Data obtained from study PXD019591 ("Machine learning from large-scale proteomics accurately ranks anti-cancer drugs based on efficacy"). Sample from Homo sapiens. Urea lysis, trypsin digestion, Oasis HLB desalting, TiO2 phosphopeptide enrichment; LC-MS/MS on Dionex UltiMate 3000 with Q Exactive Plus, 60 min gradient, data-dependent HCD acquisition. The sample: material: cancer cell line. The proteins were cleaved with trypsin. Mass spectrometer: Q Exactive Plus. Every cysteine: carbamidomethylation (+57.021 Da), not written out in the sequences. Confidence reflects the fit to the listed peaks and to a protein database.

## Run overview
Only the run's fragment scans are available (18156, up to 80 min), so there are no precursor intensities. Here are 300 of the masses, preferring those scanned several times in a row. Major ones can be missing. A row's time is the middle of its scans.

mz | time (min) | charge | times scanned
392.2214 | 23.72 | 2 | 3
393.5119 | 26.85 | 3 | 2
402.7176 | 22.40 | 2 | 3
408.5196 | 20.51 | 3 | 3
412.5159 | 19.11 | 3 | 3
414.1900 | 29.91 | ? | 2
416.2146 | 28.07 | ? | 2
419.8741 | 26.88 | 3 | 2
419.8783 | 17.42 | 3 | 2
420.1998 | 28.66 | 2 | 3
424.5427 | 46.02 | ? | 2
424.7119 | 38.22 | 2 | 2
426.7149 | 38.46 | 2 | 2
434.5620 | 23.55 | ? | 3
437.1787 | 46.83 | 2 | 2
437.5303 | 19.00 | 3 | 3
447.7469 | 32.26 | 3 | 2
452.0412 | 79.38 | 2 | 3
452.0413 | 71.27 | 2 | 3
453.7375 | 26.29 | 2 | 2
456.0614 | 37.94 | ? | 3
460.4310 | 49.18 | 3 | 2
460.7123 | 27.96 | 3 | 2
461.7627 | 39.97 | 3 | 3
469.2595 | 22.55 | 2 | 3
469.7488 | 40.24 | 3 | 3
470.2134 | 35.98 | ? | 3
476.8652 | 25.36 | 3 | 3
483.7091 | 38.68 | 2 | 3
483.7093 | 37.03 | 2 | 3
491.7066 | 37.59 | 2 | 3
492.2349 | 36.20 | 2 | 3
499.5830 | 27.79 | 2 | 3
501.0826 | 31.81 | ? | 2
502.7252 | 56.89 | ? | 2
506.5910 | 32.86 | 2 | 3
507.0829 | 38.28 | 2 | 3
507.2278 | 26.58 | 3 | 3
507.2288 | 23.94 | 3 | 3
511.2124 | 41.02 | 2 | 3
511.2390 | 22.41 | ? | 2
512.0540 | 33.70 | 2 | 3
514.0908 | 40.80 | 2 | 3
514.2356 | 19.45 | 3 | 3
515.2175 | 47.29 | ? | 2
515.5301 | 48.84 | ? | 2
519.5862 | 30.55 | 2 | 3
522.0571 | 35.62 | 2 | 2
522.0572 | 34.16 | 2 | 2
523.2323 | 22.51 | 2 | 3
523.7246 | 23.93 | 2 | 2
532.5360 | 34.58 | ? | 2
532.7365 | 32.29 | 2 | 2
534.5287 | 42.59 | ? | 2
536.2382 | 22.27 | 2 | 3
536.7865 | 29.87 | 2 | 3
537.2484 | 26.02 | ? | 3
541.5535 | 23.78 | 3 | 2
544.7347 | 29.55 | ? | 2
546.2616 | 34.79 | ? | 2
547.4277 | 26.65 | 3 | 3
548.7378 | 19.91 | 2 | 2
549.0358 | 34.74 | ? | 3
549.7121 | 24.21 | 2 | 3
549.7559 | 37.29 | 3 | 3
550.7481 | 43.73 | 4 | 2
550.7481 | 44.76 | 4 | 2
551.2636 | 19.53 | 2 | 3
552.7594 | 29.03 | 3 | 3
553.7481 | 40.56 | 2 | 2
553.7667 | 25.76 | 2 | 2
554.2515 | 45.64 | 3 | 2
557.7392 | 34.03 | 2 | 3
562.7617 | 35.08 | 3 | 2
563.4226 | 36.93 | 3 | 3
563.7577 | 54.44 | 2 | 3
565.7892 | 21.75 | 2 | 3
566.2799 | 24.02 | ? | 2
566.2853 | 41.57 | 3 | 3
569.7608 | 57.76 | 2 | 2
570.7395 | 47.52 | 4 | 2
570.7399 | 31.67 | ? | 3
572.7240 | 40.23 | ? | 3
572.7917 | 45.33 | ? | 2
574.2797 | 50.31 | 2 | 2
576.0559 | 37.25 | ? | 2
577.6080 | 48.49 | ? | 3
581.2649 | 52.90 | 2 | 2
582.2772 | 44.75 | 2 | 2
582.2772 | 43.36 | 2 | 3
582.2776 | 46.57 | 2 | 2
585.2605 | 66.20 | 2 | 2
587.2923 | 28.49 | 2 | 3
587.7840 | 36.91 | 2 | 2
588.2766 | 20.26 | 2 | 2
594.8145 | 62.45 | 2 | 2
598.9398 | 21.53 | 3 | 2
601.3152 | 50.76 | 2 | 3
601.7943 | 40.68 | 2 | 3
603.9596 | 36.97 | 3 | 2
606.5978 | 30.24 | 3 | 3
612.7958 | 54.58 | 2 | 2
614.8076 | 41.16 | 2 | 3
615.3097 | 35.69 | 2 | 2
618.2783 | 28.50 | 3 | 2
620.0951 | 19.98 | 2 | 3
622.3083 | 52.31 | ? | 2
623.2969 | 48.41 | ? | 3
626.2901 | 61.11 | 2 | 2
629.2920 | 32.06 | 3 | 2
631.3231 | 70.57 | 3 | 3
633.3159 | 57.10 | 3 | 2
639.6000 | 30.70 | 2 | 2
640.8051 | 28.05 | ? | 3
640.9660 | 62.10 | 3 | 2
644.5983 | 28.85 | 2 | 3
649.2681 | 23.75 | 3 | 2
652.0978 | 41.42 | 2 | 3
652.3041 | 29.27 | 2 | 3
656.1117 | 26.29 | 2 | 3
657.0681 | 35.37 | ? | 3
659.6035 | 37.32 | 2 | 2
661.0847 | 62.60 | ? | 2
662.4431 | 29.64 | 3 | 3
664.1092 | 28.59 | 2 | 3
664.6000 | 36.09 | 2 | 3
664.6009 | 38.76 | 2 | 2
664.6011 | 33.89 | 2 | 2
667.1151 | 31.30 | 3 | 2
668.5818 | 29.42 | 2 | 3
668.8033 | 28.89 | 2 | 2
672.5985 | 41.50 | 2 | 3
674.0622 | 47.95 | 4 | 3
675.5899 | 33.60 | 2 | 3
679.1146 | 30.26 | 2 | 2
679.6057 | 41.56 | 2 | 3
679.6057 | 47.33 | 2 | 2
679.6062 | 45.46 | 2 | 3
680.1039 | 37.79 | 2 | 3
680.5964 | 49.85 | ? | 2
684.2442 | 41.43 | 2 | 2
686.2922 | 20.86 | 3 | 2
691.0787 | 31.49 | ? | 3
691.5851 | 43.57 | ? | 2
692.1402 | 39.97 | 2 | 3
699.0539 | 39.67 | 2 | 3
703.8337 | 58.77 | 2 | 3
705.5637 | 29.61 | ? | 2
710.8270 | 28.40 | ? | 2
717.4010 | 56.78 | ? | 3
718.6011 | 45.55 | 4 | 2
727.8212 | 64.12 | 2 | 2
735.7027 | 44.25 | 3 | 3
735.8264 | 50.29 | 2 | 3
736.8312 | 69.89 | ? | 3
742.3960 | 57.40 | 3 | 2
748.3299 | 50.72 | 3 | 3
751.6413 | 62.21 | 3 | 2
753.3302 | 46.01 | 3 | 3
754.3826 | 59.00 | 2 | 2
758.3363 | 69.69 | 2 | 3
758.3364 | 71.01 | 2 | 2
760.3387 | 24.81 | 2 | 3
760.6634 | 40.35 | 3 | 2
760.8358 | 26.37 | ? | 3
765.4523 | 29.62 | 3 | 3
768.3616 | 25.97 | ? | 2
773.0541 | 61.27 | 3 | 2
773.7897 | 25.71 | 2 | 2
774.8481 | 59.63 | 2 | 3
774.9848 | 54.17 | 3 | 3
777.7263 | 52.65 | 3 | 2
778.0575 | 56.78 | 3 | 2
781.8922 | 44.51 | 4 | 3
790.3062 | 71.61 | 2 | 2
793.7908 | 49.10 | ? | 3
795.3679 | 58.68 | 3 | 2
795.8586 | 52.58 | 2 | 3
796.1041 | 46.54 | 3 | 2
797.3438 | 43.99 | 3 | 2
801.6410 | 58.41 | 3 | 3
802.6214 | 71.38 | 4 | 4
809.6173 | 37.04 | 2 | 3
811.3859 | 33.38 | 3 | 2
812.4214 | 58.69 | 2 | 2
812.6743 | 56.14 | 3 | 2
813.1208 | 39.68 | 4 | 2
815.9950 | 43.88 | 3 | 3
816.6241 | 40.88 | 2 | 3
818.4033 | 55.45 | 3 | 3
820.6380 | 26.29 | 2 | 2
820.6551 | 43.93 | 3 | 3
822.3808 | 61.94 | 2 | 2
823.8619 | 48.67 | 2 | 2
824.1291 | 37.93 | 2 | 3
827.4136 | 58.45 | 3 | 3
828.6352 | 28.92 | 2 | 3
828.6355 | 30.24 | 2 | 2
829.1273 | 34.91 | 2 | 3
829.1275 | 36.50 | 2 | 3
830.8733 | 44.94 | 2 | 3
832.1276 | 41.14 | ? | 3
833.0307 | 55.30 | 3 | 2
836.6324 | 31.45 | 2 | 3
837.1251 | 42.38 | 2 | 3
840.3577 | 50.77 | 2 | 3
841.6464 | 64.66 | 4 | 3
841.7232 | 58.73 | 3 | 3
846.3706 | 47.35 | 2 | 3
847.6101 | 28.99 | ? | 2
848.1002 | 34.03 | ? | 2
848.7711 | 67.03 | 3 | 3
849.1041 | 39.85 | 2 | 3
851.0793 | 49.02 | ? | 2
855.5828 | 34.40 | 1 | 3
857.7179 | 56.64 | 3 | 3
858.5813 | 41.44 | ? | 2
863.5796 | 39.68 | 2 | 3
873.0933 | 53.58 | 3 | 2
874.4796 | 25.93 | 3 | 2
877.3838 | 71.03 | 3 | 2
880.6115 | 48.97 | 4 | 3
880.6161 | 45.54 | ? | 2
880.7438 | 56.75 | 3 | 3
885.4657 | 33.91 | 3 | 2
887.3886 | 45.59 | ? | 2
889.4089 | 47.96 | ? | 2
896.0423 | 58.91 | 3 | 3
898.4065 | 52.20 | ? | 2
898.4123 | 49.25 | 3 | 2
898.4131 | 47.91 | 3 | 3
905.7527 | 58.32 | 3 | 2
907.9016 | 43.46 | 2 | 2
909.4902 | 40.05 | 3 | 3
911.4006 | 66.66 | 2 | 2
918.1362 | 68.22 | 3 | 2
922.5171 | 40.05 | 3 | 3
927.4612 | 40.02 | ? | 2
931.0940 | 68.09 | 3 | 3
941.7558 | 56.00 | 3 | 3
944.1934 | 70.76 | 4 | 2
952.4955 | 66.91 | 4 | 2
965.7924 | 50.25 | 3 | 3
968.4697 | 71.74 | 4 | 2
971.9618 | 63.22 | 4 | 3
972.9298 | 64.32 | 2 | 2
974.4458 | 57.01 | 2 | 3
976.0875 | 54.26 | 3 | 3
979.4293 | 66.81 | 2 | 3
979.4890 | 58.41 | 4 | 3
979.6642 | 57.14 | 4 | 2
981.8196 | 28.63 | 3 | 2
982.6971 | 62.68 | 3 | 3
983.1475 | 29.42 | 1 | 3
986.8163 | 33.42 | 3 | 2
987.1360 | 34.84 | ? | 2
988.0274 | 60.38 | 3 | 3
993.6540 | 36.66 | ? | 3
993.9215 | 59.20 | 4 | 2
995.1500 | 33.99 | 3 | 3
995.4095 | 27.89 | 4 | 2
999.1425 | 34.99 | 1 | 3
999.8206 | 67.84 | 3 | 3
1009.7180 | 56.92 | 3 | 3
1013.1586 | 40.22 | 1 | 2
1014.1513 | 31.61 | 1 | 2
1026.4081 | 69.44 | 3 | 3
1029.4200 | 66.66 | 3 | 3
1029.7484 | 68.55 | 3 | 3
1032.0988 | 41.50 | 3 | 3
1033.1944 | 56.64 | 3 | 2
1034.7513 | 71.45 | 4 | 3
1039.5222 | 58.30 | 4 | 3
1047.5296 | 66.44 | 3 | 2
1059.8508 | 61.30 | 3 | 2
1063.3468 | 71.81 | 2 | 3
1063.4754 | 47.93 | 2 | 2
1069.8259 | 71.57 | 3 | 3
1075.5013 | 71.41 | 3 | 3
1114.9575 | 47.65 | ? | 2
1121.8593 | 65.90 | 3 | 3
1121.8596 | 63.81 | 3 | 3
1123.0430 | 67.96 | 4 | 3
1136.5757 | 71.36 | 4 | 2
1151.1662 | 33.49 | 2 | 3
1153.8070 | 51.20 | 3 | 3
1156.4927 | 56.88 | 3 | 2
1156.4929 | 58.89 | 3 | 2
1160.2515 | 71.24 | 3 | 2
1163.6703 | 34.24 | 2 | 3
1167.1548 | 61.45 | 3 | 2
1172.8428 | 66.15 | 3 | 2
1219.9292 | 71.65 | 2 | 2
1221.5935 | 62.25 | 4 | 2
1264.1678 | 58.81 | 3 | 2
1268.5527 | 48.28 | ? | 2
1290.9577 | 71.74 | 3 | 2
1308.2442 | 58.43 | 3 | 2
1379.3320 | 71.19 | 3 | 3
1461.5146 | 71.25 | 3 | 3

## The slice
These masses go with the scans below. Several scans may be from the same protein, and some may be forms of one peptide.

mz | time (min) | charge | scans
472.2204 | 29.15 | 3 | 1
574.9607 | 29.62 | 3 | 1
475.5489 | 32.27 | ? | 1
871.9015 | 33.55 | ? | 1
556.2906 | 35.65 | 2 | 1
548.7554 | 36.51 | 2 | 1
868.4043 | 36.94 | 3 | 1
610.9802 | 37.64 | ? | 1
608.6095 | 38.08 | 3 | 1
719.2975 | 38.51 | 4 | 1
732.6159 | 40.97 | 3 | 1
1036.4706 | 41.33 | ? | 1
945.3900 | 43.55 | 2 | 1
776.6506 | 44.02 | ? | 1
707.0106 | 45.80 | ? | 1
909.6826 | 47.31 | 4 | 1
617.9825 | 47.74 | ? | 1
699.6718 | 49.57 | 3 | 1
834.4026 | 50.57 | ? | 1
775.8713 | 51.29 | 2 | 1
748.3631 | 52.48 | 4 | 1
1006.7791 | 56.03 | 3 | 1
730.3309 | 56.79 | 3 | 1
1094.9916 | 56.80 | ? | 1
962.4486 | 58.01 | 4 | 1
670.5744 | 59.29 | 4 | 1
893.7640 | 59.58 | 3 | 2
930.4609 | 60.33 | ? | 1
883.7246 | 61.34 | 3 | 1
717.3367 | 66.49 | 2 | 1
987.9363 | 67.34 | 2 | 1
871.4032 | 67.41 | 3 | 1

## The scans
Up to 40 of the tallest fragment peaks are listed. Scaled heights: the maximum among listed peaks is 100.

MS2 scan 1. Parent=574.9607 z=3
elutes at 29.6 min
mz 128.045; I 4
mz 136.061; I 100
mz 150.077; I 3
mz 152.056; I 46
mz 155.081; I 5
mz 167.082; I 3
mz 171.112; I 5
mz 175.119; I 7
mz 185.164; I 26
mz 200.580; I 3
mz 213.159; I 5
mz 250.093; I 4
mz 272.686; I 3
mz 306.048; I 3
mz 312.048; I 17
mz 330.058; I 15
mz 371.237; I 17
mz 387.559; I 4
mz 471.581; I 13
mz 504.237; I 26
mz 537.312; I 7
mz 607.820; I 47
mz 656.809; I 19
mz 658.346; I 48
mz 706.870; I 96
Labelled peaks:
  175.119 y1 +R
  371.237 y3 +PV
  656.809 y11 2+
  213.159 b2 +LV
  537.312 y5-H3PO4
  607.820 y11-H3PO4 2+
  658.346 y12-H3PO4 2+
  706.870 y13-H3PO4 2+
  185.164 a2
  155.081 internal-GP
Top hit: LVPTGPTHREPS[Phospho]PVR [0.90]

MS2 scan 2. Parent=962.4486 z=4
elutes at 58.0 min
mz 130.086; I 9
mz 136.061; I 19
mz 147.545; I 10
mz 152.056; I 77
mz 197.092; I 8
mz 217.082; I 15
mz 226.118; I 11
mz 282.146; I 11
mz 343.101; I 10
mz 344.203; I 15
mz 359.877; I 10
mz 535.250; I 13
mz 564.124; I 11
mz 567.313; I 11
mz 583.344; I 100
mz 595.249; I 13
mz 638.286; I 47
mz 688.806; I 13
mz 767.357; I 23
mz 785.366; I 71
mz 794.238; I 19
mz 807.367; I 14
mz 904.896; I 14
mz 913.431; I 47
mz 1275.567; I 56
Labelled peaks:
  583.344 y5
  807.367 y7 +GS[Phospho]
  1275.567 y12
  638.286 y12 2+
  688.806 y13 2+ +T
  217.082 b2 +TD
  785.366 b8
  130.086 y1-NH3
  767.357 b8-H2O
  282.146 internal-PPS
Top hit: TDTPPSSVPTSVISTPSTEEIQSETPGDAQGS[Phospho]PPELK [0.60]

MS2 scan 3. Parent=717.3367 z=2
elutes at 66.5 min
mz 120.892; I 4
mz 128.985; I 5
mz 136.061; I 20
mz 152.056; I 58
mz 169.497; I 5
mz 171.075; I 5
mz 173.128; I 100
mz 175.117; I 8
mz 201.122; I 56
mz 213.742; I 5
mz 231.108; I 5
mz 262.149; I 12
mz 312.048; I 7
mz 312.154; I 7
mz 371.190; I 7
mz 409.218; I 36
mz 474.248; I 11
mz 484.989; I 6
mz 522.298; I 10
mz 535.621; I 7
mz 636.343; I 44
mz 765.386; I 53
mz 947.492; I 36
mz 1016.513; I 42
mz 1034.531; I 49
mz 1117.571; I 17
Labelled peaks:
  175.117 y1 +R
  262.149 y2 +S
  409.218 y3 +F
  522.298 y4 +I
  636.343 y5 +N
  765.386 y6 +E
  201.122 b2 +SL
  947.492 y8-H3PO4
  474.248 y8-H3PO4 2+
  1034.531 y9-H3PO4
  371.190 b4-H2O
  173.128 a2
Top hit: SLTSS[Phospho]LENIFSR [0.98]

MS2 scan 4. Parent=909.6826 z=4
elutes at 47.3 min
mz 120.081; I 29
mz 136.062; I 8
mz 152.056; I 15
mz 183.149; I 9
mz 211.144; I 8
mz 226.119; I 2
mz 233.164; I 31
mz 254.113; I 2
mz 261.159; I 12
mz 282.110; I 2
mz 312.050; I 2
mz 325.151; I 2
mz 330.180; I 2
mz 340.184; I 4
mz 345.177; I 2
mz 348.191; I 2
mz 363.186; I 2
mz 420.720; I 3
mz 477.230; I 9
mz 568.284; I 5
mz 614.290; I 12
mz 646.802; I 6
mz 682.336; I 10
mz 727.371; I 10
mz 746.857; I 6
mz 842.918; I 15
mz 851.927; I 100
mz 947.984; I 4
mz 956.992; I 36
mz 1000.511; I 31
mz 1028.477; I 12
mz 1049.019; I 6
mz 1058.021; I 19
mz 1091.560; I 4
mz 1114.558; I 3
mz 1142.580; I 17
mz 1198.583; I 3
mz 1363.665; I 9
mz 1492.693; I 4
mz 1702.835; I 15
Labelled peaks:
  363.186 y3 +ESK
  477.230 y4 +N
  614.290 y5 +H
  727.371 y6 +L
  1091.560 y9 +HQV
  1363.665 y13
  682.336 y13 2+
  1492.693 y14 +E
  746.857 y14 2+
  1702.835 y16 +PL
  851.927 y16 2+
  568.284 y16 3+
  956.992 y18 2+ +PL
  1000.511 y19 2+ +S
  1058.021 y20 2+ +D
  1114.558 y21 2+ +L
  261.159 b2 +FL
  348.191 b3 +S
  345.177 y3-H2O
  842.918 y16-H2O 2+
  947.984 y18-H2O 2+
  1049.019 y20-H2O 2+
  1198.583 y23-NH3 2+
  330.180 b3-H2O
  1028.477 b10-H3PO4
  233.164 a2
  183.149 internal-PL-CO
  211.144 internal-PL
  226.119 internal-PQ
  340.184 internal-PLE
  120.081 imm. F
Top hit: FLSAQSHSTS[Phospho]PQGLDSPLPLEGSGAHQVLHNESK [0.50] / FLSAQSHS[Phospho]TSPQGLDSPLPLEGSGAHQVLHNESK [0.15] / FLSAQS[Phospho]HSTSPQGLDSPLPLEGSGAHQVLHNESK [0.10] / FLSAQSHST[Phospho]SPQGLDSPLPLEGSGAHQVLHNESK [0.10]

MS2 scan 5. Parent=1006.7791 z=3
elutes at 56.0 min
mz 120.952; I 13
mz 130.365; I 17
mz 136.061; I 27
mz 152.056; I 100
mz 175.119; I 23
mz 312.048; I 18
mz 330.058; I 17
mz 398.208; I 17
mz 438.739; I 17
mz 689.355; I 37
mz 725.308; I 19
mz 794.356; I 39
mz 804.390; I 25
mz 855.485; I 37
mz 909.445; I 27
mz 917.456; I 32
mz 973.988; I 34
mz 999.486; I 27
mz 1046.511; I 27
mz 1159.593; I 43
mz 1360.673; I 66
Labelled peaks:
  175.119 y1 +R
  689.355 y6
  804.390 y7 +D
  1046.511 y9 +EL
  1159.593 y10 +L
  1360.673 y12 +SN
  973.988 y18 2+
Top hit: MTNNEDSLS[Phospho]PTSSTLSNLELDAAEKDR [0.65] / MTNNEDS[Phospho]LSPTSSTLSNLELDAAEKDR [0.15] / MT[Phospho]NNEDSLSPTSSTLSNLELDAAEKDR [0.05]

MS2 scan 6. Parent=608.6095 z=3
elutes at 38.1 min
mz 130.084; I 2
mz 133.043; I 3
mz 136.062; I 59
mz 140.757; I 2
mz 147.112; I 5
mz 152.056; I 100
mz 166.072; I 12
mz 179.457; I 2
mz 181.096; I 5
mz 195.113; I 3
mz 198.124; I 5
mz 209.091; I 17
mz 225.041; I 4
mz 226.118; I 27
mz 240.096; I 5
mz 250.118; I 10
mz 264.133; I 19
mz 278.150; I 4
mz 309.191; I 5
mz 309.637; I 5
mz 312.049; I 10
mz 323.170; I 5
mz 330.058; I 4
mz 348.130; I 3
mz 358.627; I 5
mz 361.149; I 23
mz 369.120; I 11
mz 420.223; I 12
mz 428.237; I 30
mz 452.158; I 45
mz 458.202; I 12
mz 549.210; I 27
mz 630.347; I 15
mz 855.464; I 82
Labelled peaks:
  147.112 y1 +K
  630.347 y5
  855.464 y7 +PQ
  428.237 y7 2+
  209.091 b2 +[Gln->pyro-Glu]-QP
  369.120 b3 +C
  130.084 y1-NH3
  452.158 b4-H3PO4
  549.210 b5-H3PO4
  181.096 a2
  195.113 internal-PP
  198.124 internal-PQ-CO
  226.118 internal-PQ
  323.170 internal-PPQ
  420.223 internal-PPPQ
  133.043 imm. C(cam)
Top hit: [Gln->pyro-Glu]-QPCT[Phospho]PPPQPQQQQVK [0.99]

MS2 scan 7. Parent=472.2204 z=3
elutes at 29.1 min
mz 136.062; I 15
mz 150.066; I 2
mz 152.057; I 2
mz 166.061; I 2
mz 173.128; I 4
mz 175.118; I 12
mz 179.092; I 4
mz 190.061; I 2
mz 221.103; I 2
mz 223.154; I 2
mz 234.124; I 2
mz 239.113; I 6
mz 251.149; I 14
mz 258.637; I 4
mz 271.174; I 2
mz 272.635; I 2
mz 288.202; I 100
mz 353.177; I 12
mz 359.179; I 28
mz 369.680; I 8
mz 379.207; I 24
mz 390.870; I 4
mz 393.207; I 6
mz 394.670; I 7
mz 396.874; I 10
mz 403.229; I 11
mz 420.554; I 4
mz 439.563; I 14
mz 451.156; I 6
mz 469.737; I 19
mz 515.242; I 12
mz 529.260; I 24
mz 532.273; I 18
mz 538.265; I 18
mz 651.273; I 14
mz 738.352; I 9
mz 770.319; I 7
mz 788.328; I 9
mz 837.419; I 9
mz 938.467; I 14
Labelled peaks:
  175.118 y1 +R
  288.202 y2 +I
  403.229 y3 +D
  532.273 y4 +E
  379.207 b4
  271.174 y2-NH3
  515.242 y4-NH3
  738.352 y6-H3PO4
  369.680 y6-H3PO4 2+
  837.419 y7-H3PO4
  938.467 y8-H3PO4
  469.737 y8-H3PO4 2+
  538.265 y9-H3PO4 2+
  393.207 b8-H3PO4 2+
  439.563 precursor-H3PO4 3+
  221.103 internal-HT-H2O
  223.154 internal-LH-CO
  239.113 internal-HT
  251.149 internal-LH
Top hit: GALHTVS[Phospho]HEDIR [0.99]

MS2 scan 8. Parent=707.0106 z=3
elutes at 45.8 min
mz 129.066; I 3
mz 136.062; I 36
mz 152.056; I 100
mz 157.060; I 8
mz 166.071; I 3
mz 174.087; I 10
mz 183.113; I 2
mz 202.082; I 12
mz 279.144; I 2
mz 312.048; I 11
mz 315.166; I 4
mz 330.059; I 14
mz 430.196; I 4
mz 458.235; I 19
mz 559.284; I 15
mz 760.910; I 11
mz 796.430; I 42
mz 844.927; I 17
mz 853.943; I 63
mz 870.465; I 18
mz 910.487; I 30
Labelled peaks:
  458.235 y4
  559.284 y5 +T
  870.465 y8 +PTL
  202.082 b2 +NS
  315.166 b3 +L
  430.196 b4 +D
  760.910 y15-H3PO4 2+
  796.430 y16-H3PO4 2+
  853.943 y17-H3PO4 2+
  910.487 y18-H3PO4 2+
  174.087 a2
  129.066 internal-AG
Top hit: NSLDASRPAGLS[Phospho]PTLTPGER [0.70] / NSLDAS[Phospho]RPAGLSPTLTPGER [0.20]

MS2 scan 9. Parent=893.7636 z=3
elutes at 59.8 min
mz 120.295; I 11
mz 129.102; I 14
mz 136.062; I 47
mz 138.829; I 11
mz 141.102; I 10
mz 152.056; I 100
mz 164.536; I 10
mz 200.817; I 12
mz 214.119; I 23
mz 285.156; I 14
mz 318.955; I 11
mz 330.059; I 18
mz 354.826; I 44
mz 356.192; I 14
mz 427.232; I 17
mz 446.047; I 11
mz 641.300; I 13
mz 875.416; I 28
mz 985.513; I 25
Labelled peaks:
  641.300 y11 2+
  214.119 b3 +AAA
  285.156 b4 +A
  356.192 b5 +A
  427.232 b6 +A
  985.513 b12
  129.102 y1-H2O
Top hit: AAAAAAAATMALAAPSSPTPES[Phospho]PTMLTK [0.35] / AAAAAAAATMALAAPSSPT[Phospho]PESPTMLTK [0.10] / AAAAAAAATMALAAPSSPTPESPT[Phospho]MLTK [0.10] / AAAAAAAATMALAAPSSPTPESPTMLT[Phospho]K [0.05]

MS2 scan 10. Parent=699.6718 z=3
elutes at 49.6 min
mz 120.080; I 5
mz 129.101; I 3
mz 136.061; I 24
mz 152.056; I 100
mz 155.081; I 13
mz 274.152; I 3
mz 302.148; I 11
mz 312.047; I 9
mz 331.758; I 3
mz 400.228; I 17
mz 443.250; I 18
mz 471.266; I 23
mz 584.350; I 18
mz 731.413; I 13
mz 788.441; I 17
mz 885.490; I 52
Labelled peaks:
  400.228 y4
  471.266 y5 +A
  584.350 y6 +L
  731.413 y7 +F
  788.441 y8 +G
  885.490 y9 +P
  443.250 y9 2+
  155.081 internal-PG
  302.148 internal-PGF
  120.080 imm. F
Top hit: KTSLDVS[Phospho]NSAEPGFLAPGAR [0.25] / KTSLDVSNS[Phospho]AEPGFLAPGAR [0.25] / KTS[Phospho]LDVSNSAEPGFLAPGAR [0.20] / KT[Phospho]SLDVSNSAEPGFLAPGAR [0.15]

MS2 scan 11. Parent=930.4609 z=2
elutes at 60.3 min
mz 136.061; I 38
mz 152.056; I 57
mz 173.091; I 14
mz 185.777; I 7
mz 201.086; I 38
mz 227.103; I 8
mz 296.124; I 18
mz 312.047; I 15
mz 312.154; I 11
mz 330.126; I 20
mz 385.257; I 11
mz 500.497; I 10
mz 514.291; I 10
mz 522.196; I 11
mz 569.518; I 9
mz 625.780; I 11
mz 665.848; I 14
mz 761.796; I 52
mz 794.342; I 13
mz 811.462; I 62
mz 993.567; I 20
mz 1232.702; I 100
Labelled peaks:
  385.257 y3 +PIR
  514.291 y4 +E
  811.462 y7 +PSL
  665.848 y12 2+
  201.086 b2 +AE
  330.126 b3 +E
  993.567 y9-H3PO4
  1232.702 y12-H3PO4
  173.091 a2
  227.103 internal-EP
Top hit: AEELSPAALS[Phospho]PSLEPIR [0.90]

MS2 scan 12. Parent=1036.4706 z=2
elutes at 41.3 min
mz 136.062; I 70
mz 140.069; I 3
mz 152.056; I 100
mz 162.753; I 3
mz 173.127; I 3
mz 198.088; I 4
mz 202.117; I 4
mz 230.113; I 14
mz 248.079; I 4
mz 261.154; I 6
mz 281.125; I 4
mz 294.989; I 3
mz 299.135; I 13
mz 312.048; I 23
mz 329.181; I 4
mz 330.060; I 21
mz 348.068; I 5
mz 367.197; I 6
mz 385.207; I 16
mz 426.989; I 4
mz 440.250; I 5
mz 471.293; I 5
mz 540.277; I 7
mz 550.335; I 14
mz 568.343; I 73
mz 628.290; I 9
Labelled peaks:
  261.154 y2 +NK
  471.293 y4 +PL
  568.343 y5 +P
  230.113 b2 +QT
  299.135 b3-H2O
  540.277 b5-H2O
  628.290 b6-NH3
  202.117 a2
  329.181 internal-SIQ
Top hit: QTSIQSPSSYGNSS[Phospho]PPLNK [0.40] / QTSIQSPSSYGNS[Phospho]SPPLNK [0.05] / QTSIQSPSS[Phospho]YGNSSPPLNK [0.05]

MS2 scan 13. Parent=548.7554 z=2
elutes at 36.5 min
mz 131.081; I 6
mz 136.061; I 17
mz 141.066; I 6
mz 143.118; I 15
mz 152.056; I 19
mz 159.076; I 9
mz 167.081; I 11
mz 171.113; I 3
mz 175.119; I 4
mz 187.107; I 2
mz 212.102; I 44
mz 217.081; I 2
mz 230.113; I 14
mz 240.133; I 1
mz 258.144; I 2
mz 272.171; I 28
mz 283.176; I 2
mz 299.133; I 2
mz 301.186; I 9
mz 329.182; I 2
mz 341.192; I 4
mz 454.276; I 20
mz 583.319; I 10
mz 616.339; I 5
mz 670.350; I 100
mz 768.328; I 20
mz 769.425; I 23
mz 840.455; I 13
Labelled peaks:
  175.119 y1 +R
  272.171 y2 +P
  768.328 y6
  159.076 b2 +AS
  230.113 b3 +A
  329.182 b4 +V
  341.192 y3-H3PO4
  454.276 y4-H3PO4
  583.319 y5-H3PO4
  670.350 y6-H3PO4
  769.425 y7-H3PO4
  840.455 y8-H3PO4
  141.066 b2-H2O
  212.102 b3-H2O
  131.081 a2
  301.186 a4
  143.118 internal-AV-CO
  171.113 internal-AV
  187.107 internal-VS
  217.081 internal-SE
  240.133 internal-SAV-H2O
  258.144 internal-SAV
Top hit: ASAVSELS[Phospho]PR [0.99]

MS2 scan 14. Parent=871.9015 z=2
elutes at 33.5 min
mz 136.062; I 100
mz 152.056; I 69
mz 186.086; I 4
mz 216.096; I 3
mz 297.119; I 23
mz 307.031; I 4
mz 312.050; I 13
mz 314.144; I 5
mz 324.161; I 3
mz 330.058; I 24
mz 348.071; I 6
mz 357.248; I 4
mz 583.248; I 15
Labelled peaks:
  357.248 y3 +PIK
  186.086 b2 +QG
  314.144 b3 +Q
  297.119 b3-NH3
  583.248 b6-NH3
Top hit: QGQSQAASSSSVTS[Phospho]PIK [0.30] / QGQSQAASSSS[Phospho]VTSPIK [0.05] / QGQSQAASSS[Phospho]SVTSPIK [0.05] / QGQSQAASS[Phospho]SSVTSPIK [0.05]

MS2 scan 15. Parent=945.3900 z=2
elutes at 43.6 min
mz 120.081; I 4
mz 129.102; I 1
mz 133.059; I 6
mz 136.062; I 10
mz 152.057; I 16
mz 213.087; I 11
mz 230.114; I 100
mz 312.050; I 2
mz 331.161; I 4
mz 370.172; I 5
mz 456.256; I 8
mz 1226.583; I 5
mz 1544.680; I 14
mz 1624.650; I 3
Labelled peaks:
  133.059 y1 +N
  230.114 y2 +P
  331.161 y3 +T
  456.256 b4
  213.087 y2-NH3
  370.172 y4-H2O
  120.081 imm. F
Top hit: EGLRPGDTTS[Phospho]TFCGTPN [0.30] / EGLRPGDTTSTFCGT[Phospho]PN [0.20] / EGLRPGDTTST[Phospho]FCGTPN [0.15] / EGLRPGDT[Phospho]TSTFCGTPN [0.15]

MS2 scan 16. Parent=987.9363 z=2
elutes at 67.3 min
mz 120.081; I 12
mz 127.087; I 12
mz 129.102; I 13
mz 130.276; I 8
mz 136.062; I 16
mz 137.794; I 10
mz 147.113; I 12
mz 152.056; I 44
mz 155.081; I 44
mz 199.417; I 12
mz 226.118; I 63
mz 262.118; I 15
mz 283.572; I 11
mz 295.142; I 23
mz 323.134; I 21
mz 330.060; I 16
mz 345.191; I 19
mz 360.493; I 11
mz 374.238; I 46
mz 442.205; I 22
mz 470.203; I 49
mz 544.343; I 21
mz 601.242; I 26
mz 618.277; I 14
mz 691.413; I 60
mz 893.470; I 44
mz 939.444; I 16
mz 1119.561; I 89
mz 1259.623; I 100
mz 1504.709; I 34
Labelled peaks:
  147.113 y1 +K
  374.238 y3 +NL
  544.343 y5 +GI
  691.413 y6 +F
  893.470 y8 +SD
  1119.561 y10 +PE
  155.081 b2 +GP
  226.118 b3 +A
  129.102 y1-H2O
  1259.623 y12-H3PO4
  1504.709 y14-H3PO4
  470.203 b5-NH3
  601.242 b6-NH3
  127.087 a2
  262.118 internal-FN
  120.081 imm. F
Top hit: GPAFNMAS[Phospho]PESDFGINLK [0.99]

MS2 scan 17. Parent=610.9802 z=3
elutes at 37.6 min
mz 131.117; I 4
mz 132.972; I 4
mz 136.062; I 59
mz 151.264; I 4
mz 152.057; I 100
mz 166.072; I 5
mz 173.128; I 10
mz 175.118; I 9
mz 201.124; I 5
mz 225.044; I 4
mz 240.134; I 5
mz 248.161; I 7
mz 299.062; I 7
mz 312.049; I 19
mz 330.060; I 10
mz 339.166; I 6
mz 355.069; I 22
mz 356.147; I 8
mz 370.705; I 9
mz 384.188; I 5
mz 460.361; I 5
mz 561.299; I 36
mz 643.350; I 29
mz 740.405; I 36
Labelled peaks: no ion series assigned
Top hit: no confident match

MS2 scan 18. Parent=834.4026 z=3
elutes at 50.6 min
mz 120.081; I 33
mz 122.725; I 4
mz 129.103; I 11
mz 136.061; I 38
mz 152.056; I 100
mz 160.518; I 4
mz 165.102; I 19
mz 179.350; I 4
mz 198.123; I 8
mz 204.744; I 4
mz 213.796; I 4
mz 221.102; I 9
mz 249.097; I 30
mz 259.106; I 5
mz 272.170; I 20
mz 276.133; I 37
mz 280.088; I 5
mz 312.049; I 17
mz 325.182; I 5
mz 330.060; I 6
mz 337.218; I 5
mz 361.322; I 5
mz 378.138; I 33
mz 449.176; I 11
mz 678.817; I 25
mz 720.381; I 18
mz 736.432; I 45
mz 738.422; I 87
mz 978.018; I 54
Labelled peaks:
  272.170 y2 +PR
  249.097 b2 +[Gln->pyro-Glu]-QH
  378.138 b3 +E
  449.176 b4 +A
  678.817 b12 2+
  720.381 y7-H3PO4
  978.018 y18-H3PO4 2+
  221.102 a2
Top hit: [Gln->pyro-Glu]-QHEAPSNRPLNELLTPQGPS[Phospho]PR [0.85]

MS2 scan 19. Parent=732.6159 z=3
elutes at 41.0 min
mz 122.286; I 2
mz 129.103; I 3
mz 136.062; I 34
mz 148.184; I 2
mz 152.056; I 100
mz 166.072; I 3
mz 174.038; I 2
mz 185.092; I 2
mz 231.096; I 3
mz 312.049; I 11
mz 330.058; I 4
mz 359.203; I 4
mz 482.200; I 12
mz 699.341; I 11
Labelled peaks:
  359.203 y3 +SPR
  699.341 y6 +PQD
  482.200 y8 2+ +PS[Phospho]
  231.096 b2 +TE
Top hit: TEM[Oxidation]DKS[Phospho]PFNSPS[Phospho]PQDSPR [0.30] / TEM[Oxidation]DKSPFNS[Phospho]PS[Phospho]PQDSPR [0.25]

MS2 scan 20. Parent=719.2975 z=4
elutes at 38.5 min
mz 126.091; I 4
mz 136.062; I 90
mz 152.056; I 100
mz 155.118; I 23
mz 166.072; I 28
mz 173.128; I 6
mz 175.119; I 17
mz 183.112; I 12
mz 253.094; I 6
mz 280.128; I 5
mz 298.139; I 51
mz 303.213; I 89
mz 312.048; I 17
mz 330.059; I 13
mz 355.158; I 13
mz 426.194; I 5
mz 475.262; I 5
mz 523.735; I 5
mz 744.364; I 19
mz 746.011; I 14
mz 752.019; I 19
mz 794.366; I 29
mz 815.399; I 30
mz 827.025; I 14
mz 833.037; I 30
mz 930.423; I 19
Labelled peaks:
  175.119 y1 +R
  303.213 y2 +K
  475.262 y4 +GD
  744.364 y7 +GPD
  815.399 y8 +A
  930.423 y9 +D
  827.025 y23 3+
  183.112 b2-H3PO4
  298.139 b3-H3PO4
  355.158 b4-H3PO4
  426.194 b5-H3PO4
  253.094 a2
Top hit: S[Phospho]LDGAEFSRPASVS[Phospho]ENHDAGPDGDKR [0.30] / S[Phospho]LDGAEFSRPAS[Phospho]VSENHDAGPDGDKR [0.30] / S[Phospho]LDGAEFS[Phospho]RPASVSENHDAGPDGDKR [0.25]

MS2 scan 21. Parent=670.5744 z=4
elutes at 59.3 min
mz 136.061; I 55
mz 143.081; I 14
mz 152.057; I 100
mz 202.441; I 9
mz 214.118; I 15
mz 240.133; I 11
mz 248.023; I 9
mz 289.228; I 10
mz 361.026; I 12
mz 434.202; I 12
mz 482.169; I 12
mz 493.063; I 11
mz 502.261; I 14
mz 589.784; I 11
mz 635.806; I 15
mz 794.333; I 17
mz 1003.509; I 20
Labelled peaks:
  1003.509 y9
  502.261 y9 2+
  143.081 b2 +AA
  214.118 b3 +A
Top hit: AAAAAAAATMALAAPSS[Phospho]PTPESPTMLTK [0.30] / AAAAAAAATMALAAPSSPT[Phospho]PESPTMLTK [0.10] / AAAAAAAATMALAAPS[Phospho]SPTPESPTMLTK [0.10] / AAAAAAAAT[Phospho]MALAAPSSPTPESPTMLTK [0.05]

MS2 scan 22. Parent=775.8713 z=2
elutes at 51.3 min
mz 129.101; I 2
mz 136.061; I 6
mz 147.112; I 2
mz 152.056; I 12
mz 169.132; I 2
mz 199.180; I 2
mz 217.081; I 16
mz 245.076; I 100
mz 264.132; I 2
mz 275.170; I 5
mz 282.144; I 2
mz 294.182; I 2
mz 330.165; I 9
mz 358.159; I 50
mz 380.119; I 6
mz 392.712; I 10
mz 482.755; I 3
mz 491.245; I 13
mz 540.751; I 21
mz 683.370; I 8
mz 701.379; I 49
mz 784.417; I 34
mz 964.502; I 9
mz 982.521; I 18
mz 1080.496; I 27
Labelled peaks:
  147.112 y1 +K
  275.170 y2 +Q
  491.245 y4 +SE
  701.379 y6 +PI
  1080.496 y9 +PTT[Phospho]
  540.751 y9 2+
  245.076 b2 +DE
  358.159 b3 +I
  129.101 y1-H2O
  683.370 y6-H2O
  784.417 y7-H3PO4
  392.712 y7-H3PO4 2+
  982.521 y9-H3PO4
  217.081 a2
  330.165 a3
  380.119 internal-PTT[Phospho]
Top hit: DEILPTT[Phospho]PISEQK [0.98]

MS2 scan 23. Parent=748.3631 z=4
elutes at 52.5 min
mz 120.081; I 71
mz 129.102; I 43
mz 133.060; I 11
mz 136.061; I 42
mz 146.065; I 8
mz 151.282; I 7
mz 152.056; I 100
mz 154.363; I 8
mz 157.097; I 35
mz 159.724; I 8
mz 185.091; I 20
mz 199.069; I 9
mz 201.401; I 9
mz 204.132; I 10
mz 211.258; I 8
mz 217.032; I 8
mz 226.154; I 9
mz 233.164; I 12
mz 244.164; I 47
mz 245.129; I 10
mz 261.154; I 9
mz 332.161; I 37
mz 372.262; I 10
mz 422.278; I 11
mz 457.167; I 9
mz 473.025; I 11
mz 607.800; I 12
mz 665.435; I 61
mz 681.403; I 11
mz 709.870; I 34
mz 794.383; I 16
Labelled peaks:
  244.164 y2 +PK
  372.262 y3 +K
  665.435 y6 +PPV
  185.091 b2 +SP
  332.161 b3 +F
  129.102 y1-H2O
  226.154 y2-H2O
  157.097 a2
  245.129 internal-PF
  422.278 internal-PPVK
  120.081 imm. F
Top hit: SPFIEEQLHTVLEKS[Phospho]PENS[Phospho]PPVKPK [0.50] / SPFIEEQLHT[Phospho]VLEKSPENS[Phospho]PPVKPK [0.05]

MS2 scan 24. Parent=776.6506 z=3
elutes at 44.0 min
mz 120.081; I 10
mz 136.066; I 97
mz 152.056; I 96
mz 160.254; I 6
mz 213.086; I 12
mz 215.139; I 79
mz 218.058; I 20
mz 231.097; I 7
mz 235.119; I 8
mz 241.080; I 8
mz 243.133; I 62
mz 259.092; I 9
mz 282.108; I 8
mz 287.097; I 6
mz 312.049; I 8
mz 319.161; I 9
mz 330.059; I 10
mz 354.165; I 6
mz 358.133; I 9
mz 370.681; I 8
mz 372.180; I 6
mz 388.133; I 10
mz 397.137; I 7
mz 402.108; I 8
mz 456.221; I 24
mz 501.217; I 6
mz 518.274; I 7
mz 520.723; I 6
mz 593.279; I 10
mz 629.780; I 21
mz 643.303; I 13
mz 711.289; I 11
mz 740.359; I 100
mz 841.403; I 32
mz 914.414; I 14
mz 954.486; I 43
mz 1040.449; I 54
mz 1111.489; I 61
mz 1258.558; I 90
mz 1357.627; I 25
Labelled peaks:
  643.303 y5
  740.359 y6 +P
  370.681 y6 2+
  841.403 y7 +T
  954.486 y8 +L
  218.058 b2 +GC
  518.274 y9-H2O 2+
  402.108 b4-H3PO4
Top hit: GCDS[Phospho]PDPDTSYVLTPHTEEK [0.55] / GCDSPDPDTSY[Phospho]VLTPHTEEK [0.15] / GCDSPDPDTS[Phospho]YVLTPHTEEK [0.15] / GCDSPDPDT[Phospho]SYVLTPHTEEK [0.05]

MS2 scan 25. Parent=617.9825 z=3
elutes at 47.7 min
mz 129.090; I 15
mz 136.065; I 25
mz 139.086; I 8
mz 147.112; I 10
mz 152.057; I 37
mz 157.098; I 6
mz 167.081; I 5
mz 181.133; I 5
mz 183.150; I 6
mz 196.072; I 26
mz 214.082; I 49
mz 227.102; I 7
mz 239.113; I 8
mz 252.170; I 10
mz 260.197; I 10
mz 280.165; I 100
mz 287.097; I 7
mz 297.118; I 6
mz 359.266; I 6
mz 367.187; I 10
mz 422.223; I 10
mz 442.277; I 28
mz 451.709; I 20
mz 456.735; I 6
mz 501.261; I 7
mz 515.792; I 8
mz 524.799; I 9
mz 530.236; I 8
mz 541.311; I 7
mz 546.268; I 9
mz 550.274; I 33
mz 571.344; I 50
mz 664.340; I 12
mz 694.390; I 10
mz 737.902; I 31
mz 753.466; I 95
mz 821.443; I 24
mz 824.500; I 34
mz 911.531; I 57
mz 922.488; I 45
Labelled peaks:
  442.277 y4
  753.466 y7 +PLT
  824.500 y8 +A
  911.531 y9 +S
  524.799 y10 2+ +H
  694.390 y13 2+ +PEL
  737.902 y14 2+ +S
  515.792 y10-H2O 2+
  167.081 b2-H3PO4
  280.165 b3-H3PO4
  422.223 b8-H3PO4 2+
  501.261 b10-H3PO4 2+
  227.102 internal-PE
Top hit: S[Phospho]PISPELHSAPLTPVAR [0.99]

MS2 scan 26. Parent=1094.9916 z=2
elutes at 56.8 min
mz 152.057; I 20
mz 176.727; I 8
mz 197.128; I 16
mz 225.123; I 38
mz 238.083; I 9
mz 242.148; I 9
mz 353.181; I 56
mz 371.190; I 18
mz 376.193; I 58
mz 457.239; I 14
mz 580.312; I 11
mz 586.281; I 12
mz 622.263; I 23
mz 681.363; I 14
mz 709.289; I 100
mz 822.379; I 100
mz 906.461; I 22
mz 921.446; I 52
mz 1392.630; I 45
Labelled peaks:
  376.193 y3 +NSR
  622.263 y5 +MD
  709.289 y6 +S
  822.379 y7 +L
  921.446 y8 +V
  371.190 b3 +ELQ
  586.281 b5 +SQ
  1392.630 y13-H3PO4
  225.123 b2-H2O
  353.181 b3-H2O
  681.363 b6-H2O
  242.148 internal-LQ
  457.239 internal-LQSQ
Top hit: ELQSQISDTS[Phospho]VVLSMDNSR [0.35] / ELQSQISDT[Phospho]SVVLSMDNSR [0.30] / ELQSQIS[Phospho]DTSVVLSMDNSR [0.25]

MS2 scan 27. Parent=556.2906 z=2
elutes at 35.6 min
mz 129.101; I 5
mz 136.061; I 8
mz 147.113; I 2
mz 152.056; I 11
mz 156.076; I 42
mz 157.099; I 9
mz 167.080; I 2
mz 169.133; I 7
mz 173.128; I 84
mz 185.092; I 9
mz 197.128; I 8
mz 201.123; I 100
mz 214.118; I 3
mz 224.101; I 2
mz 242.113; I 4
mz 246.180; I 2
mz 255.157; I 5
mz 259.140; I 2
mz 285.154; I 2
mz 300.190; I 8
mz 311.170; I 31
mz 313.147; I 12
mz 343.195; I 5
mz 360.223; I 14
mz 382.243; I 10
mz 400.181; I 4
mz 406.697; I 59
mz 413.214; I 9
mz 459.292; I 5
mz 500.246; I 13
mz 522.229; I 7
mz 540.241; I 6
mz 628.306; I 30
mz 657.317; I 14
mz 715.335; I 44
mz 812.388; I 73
Labelled peaks: no ion series assigned
Top hit: unknown

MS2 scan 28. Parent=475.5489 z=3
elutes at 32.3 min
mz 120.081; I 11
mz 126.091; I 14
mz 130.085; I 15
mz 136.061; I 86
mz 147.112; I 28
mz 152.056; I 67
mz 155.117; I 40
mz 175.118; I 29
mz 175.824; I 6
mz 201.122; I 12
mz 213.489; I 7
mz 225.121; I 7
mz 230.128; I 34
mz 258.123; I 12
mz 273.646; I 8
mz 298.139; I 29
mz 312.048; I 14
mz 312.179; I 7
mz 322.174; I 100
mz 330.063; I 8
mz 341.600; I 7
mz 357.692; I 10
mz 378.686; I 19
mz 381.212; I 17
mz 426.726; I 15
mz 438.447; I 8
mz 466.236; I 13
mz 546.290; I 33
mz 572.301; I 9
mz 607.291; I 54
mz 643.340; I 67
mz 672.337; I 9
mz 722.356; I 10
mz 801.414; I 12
Labelled peaks:
  175.118 y1 +R
  312.179 y2 +H
  225.121 y3 2+ +H
  546.290 y4 +P
  273.646 y4 2+
  643.340 y5 +P
  322.174 y5 2+
  357.692 y6 2+ +A
  801.414 y7 +S
  298.139 b3-H3PO4
Top hit: S[Phospho]LDDLSAPPHHR [0.75] / SLDDLS[Phospho]APPHHR [0.25]

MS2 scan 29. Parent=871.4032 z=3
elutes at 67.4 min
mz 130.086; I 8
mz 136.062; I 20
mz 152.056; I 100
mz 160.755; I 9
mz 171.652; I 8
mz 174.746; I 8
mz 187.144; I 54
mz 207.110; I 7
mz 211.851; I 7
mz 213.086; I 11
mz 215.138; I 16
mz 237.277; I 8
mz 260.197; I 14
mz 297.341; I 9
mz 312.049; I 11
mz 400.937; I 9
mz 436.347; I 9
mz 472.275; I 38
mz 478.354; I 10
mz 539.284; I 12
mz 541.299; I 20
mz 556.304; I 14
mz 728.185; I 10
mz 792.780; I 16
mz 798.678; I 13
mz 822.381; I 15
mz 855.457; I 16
Labelled peaks:
  260.197 y2 +IK
  472.275 y4 +PD
  215.138 b2 +TL
  556.304 b6
  855.457 b9 +IAD
  130.086 y1-NH3
  541.299 y5-H3PO4
  539.284 b6-NH3
  187.144 a2
  213.086 internal-PD
Top hit: TLAGNVIADLSDSSADSENLS[Phospho]PDIK [0.85]

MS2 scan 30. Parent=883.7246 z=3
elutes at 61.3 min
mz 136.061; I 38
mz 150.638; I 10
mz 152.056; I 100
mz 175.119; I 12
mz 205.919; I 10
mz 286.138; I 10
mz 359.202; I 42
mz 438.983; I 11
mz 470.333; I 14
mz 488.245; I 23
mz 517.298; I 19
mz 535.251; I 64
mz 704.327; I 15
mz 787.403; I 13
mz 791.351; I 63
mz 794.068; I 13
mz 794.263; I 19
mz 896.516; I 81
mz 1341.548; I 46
Labelled peaks:
  175.119 y1 +R
  359.202 y3 +PS
  488.245 y4 +E
  704.327 y6 +SE
  791.351 y7 +S
  1341.548 y12
Top hit: S[Phospho]SDPALIGLSTSVSDSNFSSEEPSR [0.35] / SS[Phospho]DPALIGLSTSVSDSNFSSEEPSR [0.25] / SSDPALIGLS[Phospho]TSVSDSNFSSEEPSR [0.15] / SSDPALIGLSTS[Phospho]VSDSNFSSEEPSR [0.05]

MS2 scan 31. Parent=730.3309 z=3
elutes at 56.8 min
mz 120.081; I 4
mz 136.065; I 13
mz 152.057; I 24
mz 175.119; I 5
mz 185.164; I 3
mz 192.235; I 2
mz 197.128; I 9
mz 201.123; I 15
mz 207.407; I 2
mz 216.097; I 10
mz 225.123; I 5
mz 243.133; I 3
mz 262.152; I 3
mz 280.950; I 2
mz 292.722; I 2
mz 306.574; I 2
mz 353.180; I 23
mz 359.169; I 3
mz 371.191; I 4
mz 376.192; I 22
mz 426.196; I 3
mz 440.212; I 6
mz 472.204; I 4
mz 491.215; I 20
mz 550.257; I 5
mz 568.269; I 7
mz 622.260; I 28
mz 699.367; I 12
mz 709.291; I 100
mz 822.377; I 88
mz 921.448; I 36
Labelled peaks:
  175.119 y1 +R
  262.152 y2 +S
  376.192 y3 +N
  491.215 y4 +D
  622.260 y5 +M
  709.291 y6 +S
  822.377 y7 +L
  921.448 y8 +V
  243.133 b2 +EL
  371.191 b3 +Q
  699.367 b6 +SQI
  359.169 y3-NH3
  225.123 b2-H2O
  353.180 b3-H2O
  440.212 b4-H2O
  568.269 b5-H2O
  201.123 internal-LS
  216.097 internal-QS
Top hit: ELQSQIS[Phospho]DTSVVLSMDNSR [0.40] / ELQSQISDT[Phospho]SVVLSMDNSR [0.35] / ELQSQISDTS[Phospho]VVLSMDNSR [0.20]

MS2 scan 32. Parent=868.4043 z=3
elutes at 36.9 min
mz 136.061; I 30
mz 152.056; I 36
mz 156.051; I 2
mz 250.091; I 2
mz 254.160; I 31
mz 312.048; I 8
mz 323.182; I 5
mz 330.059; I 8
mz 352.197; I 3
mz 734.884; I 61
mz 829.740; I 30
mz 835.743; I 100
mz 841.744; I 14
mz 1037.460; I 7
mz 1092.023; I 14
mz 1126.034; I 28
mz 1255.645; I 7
Labelled peaks:
  1255.645 y12
  734.884 y14 2+ +GR
  1092.023 y22 2+
  254.160 b2 +RP
  352.197 y3-NH3
  323.182 b3-H3PO4
  1037.460 b11-H3PO4
  835.743 precursor-H3PO4 3+
Top hit: RPS[Phospho]GTGTGPEDGRPSLGSPYGQPPR [0.50]

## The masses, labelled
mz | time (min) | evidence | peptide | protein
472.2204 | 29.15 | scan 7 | GALHTVS[Phospho]HEDIR | PPFIA1
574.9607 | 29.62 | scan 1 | LVPTGPTHREPS[Phospho]PVR | ZDHHC5
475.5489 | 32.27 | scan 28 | S[Phospho]LDDLSAPPHHR (site uncertain) | CCDC85C
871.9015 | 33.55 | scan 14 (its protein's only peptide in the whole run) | QGQSQAASSSSVTS[Phospho]PIK (only a guess) | CCNT2, if the peptide is right (rests on one peptide)
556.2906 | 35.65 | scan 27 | not assigned | -
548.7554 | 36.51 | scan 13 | ASAVSELS[Phospho]PR | THRAP3
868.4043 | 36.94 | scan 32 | RPS[Phospho]GTGTGPEDGRPSLGSPYGQPPR (uncertain) | PDLIM4, if the peptide is right
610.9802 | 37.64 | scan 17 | not assigned | -
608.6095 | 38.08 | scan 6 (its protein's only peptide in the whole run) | [Gln->pyro-Glu]-QPCT[Phospho]PPPQPQQQQVK | SPRR1A (rests on one peptide)
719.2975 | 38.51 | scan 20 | S[Phospho]LDGAEFSRPASVS[Phospho]ENHDAGPDGDKR (site uncertain) | EPB41L1
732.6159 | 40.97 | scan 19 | TEM[Oxidation]DKS[Phospho]PFNSPS[Phospho]PQDSPR (only a guess) | NFIC, if the peptide is right
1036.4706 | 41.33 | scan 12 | QTSIQSPSSYGNSS[Phospho]PPLNK (only a guess) | TP63, if the peptide is right
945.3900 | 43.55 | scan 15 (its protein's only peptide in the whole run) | EGLRPGDTTS[Phospho]TFCGTPN (only a guess) | PRKCI, if the peptide is right (rests on one peptide)
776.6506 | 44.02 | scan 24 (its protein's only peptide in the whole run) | GCDS[Phospho]PDPDTSYVLTPHTEEK (site uncertain) | MEF2A (rests on one peptide)
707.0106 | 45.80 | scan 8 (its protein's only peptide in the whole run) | NSLDASRPAGLS[Phospho]PTLTPGER (site uncertain) | VGLL4 (rests on one peptide)
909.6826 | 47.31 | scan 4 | FLSAQSHSTS[Phospho]PQGLDSPLPLEGSGAHQVLHNESK (site uncertain) | FAM83H
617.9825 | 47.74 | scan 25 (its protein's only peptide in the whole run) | S[Phospho]PISPELHSAPLTPVAR | KANSL1 (rests on one peptide)
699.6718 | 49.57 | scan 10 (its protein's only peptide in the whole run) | KTSLDVS[Phospho]NSAEPGFLAPGAR (site uncertain) | NAV1 (rests on one peptide)
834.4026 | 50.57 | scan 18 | [Gln->pyro-Glu]-QHEAPSNRPLNELLTPQGPS[Phospho]PR | ARAF
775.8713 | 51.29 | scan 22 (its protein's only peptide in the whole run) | DEILPTT[Phospho]PISEQK | RPS3 (rests on one peptide)
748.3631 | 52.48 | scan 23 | SPFIEEQLHTVLEKS[Phospho]PENS[Phospho]PPVKPK (only a guess) | SHROOM3, if the peptide is right
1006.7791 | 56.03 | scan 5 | MTNNEDSLS[Phospho]PTSSTLSNLELDAAEKDR (site uncertain) | MRTFB
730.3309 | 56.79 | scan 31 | ELQSQIS[Phospho]DTSVVLSMDNSR (site uncertain) | KRT8 (or a close relative)
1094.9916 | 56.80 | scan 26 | ELQSQISDTS[Phospho]VVLSMDNSR (site uncertain) | KRT8 (or a close relative)
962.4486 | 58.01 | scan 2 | TDTPPSSVPTSVISTPSTEEIQSETPGDAQGS[Phospho]PPELK (uncertain) | CHAF1B, if the peptide is right
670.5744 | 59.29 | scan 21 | AAAAAAAATMALAAPSS[Phospho]PTPESPTMLTK (only a guess) | INCENP, if the peptide is right
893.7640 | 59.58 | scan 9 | AAAAAAAATMALAAPSSPTPES[Phospho]PTMLTK (only a guess) | INCENP, if the peptide is right
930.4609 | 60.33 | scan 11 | AEELSPAALS[Phospho]PSLEPIR | ARHGEF5
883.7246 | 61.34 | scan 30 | S[Phospho]SDPALIGLSTSVSDSNFSSEEPSR (only a guess) | PARD3, if the peptide is right
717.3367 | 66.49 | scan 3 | SLTSS[Phospho]LENIFSR | TBC1D4
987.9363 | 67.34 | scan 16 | GPAFNMAS[Phospho]PESDFGINLK | AHNAK
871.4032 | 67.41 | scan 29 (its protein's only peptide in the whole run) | TLAGNVIADLSDSSADSENLS[Phospho]PDIK | N4BP1 (rests on one peptide)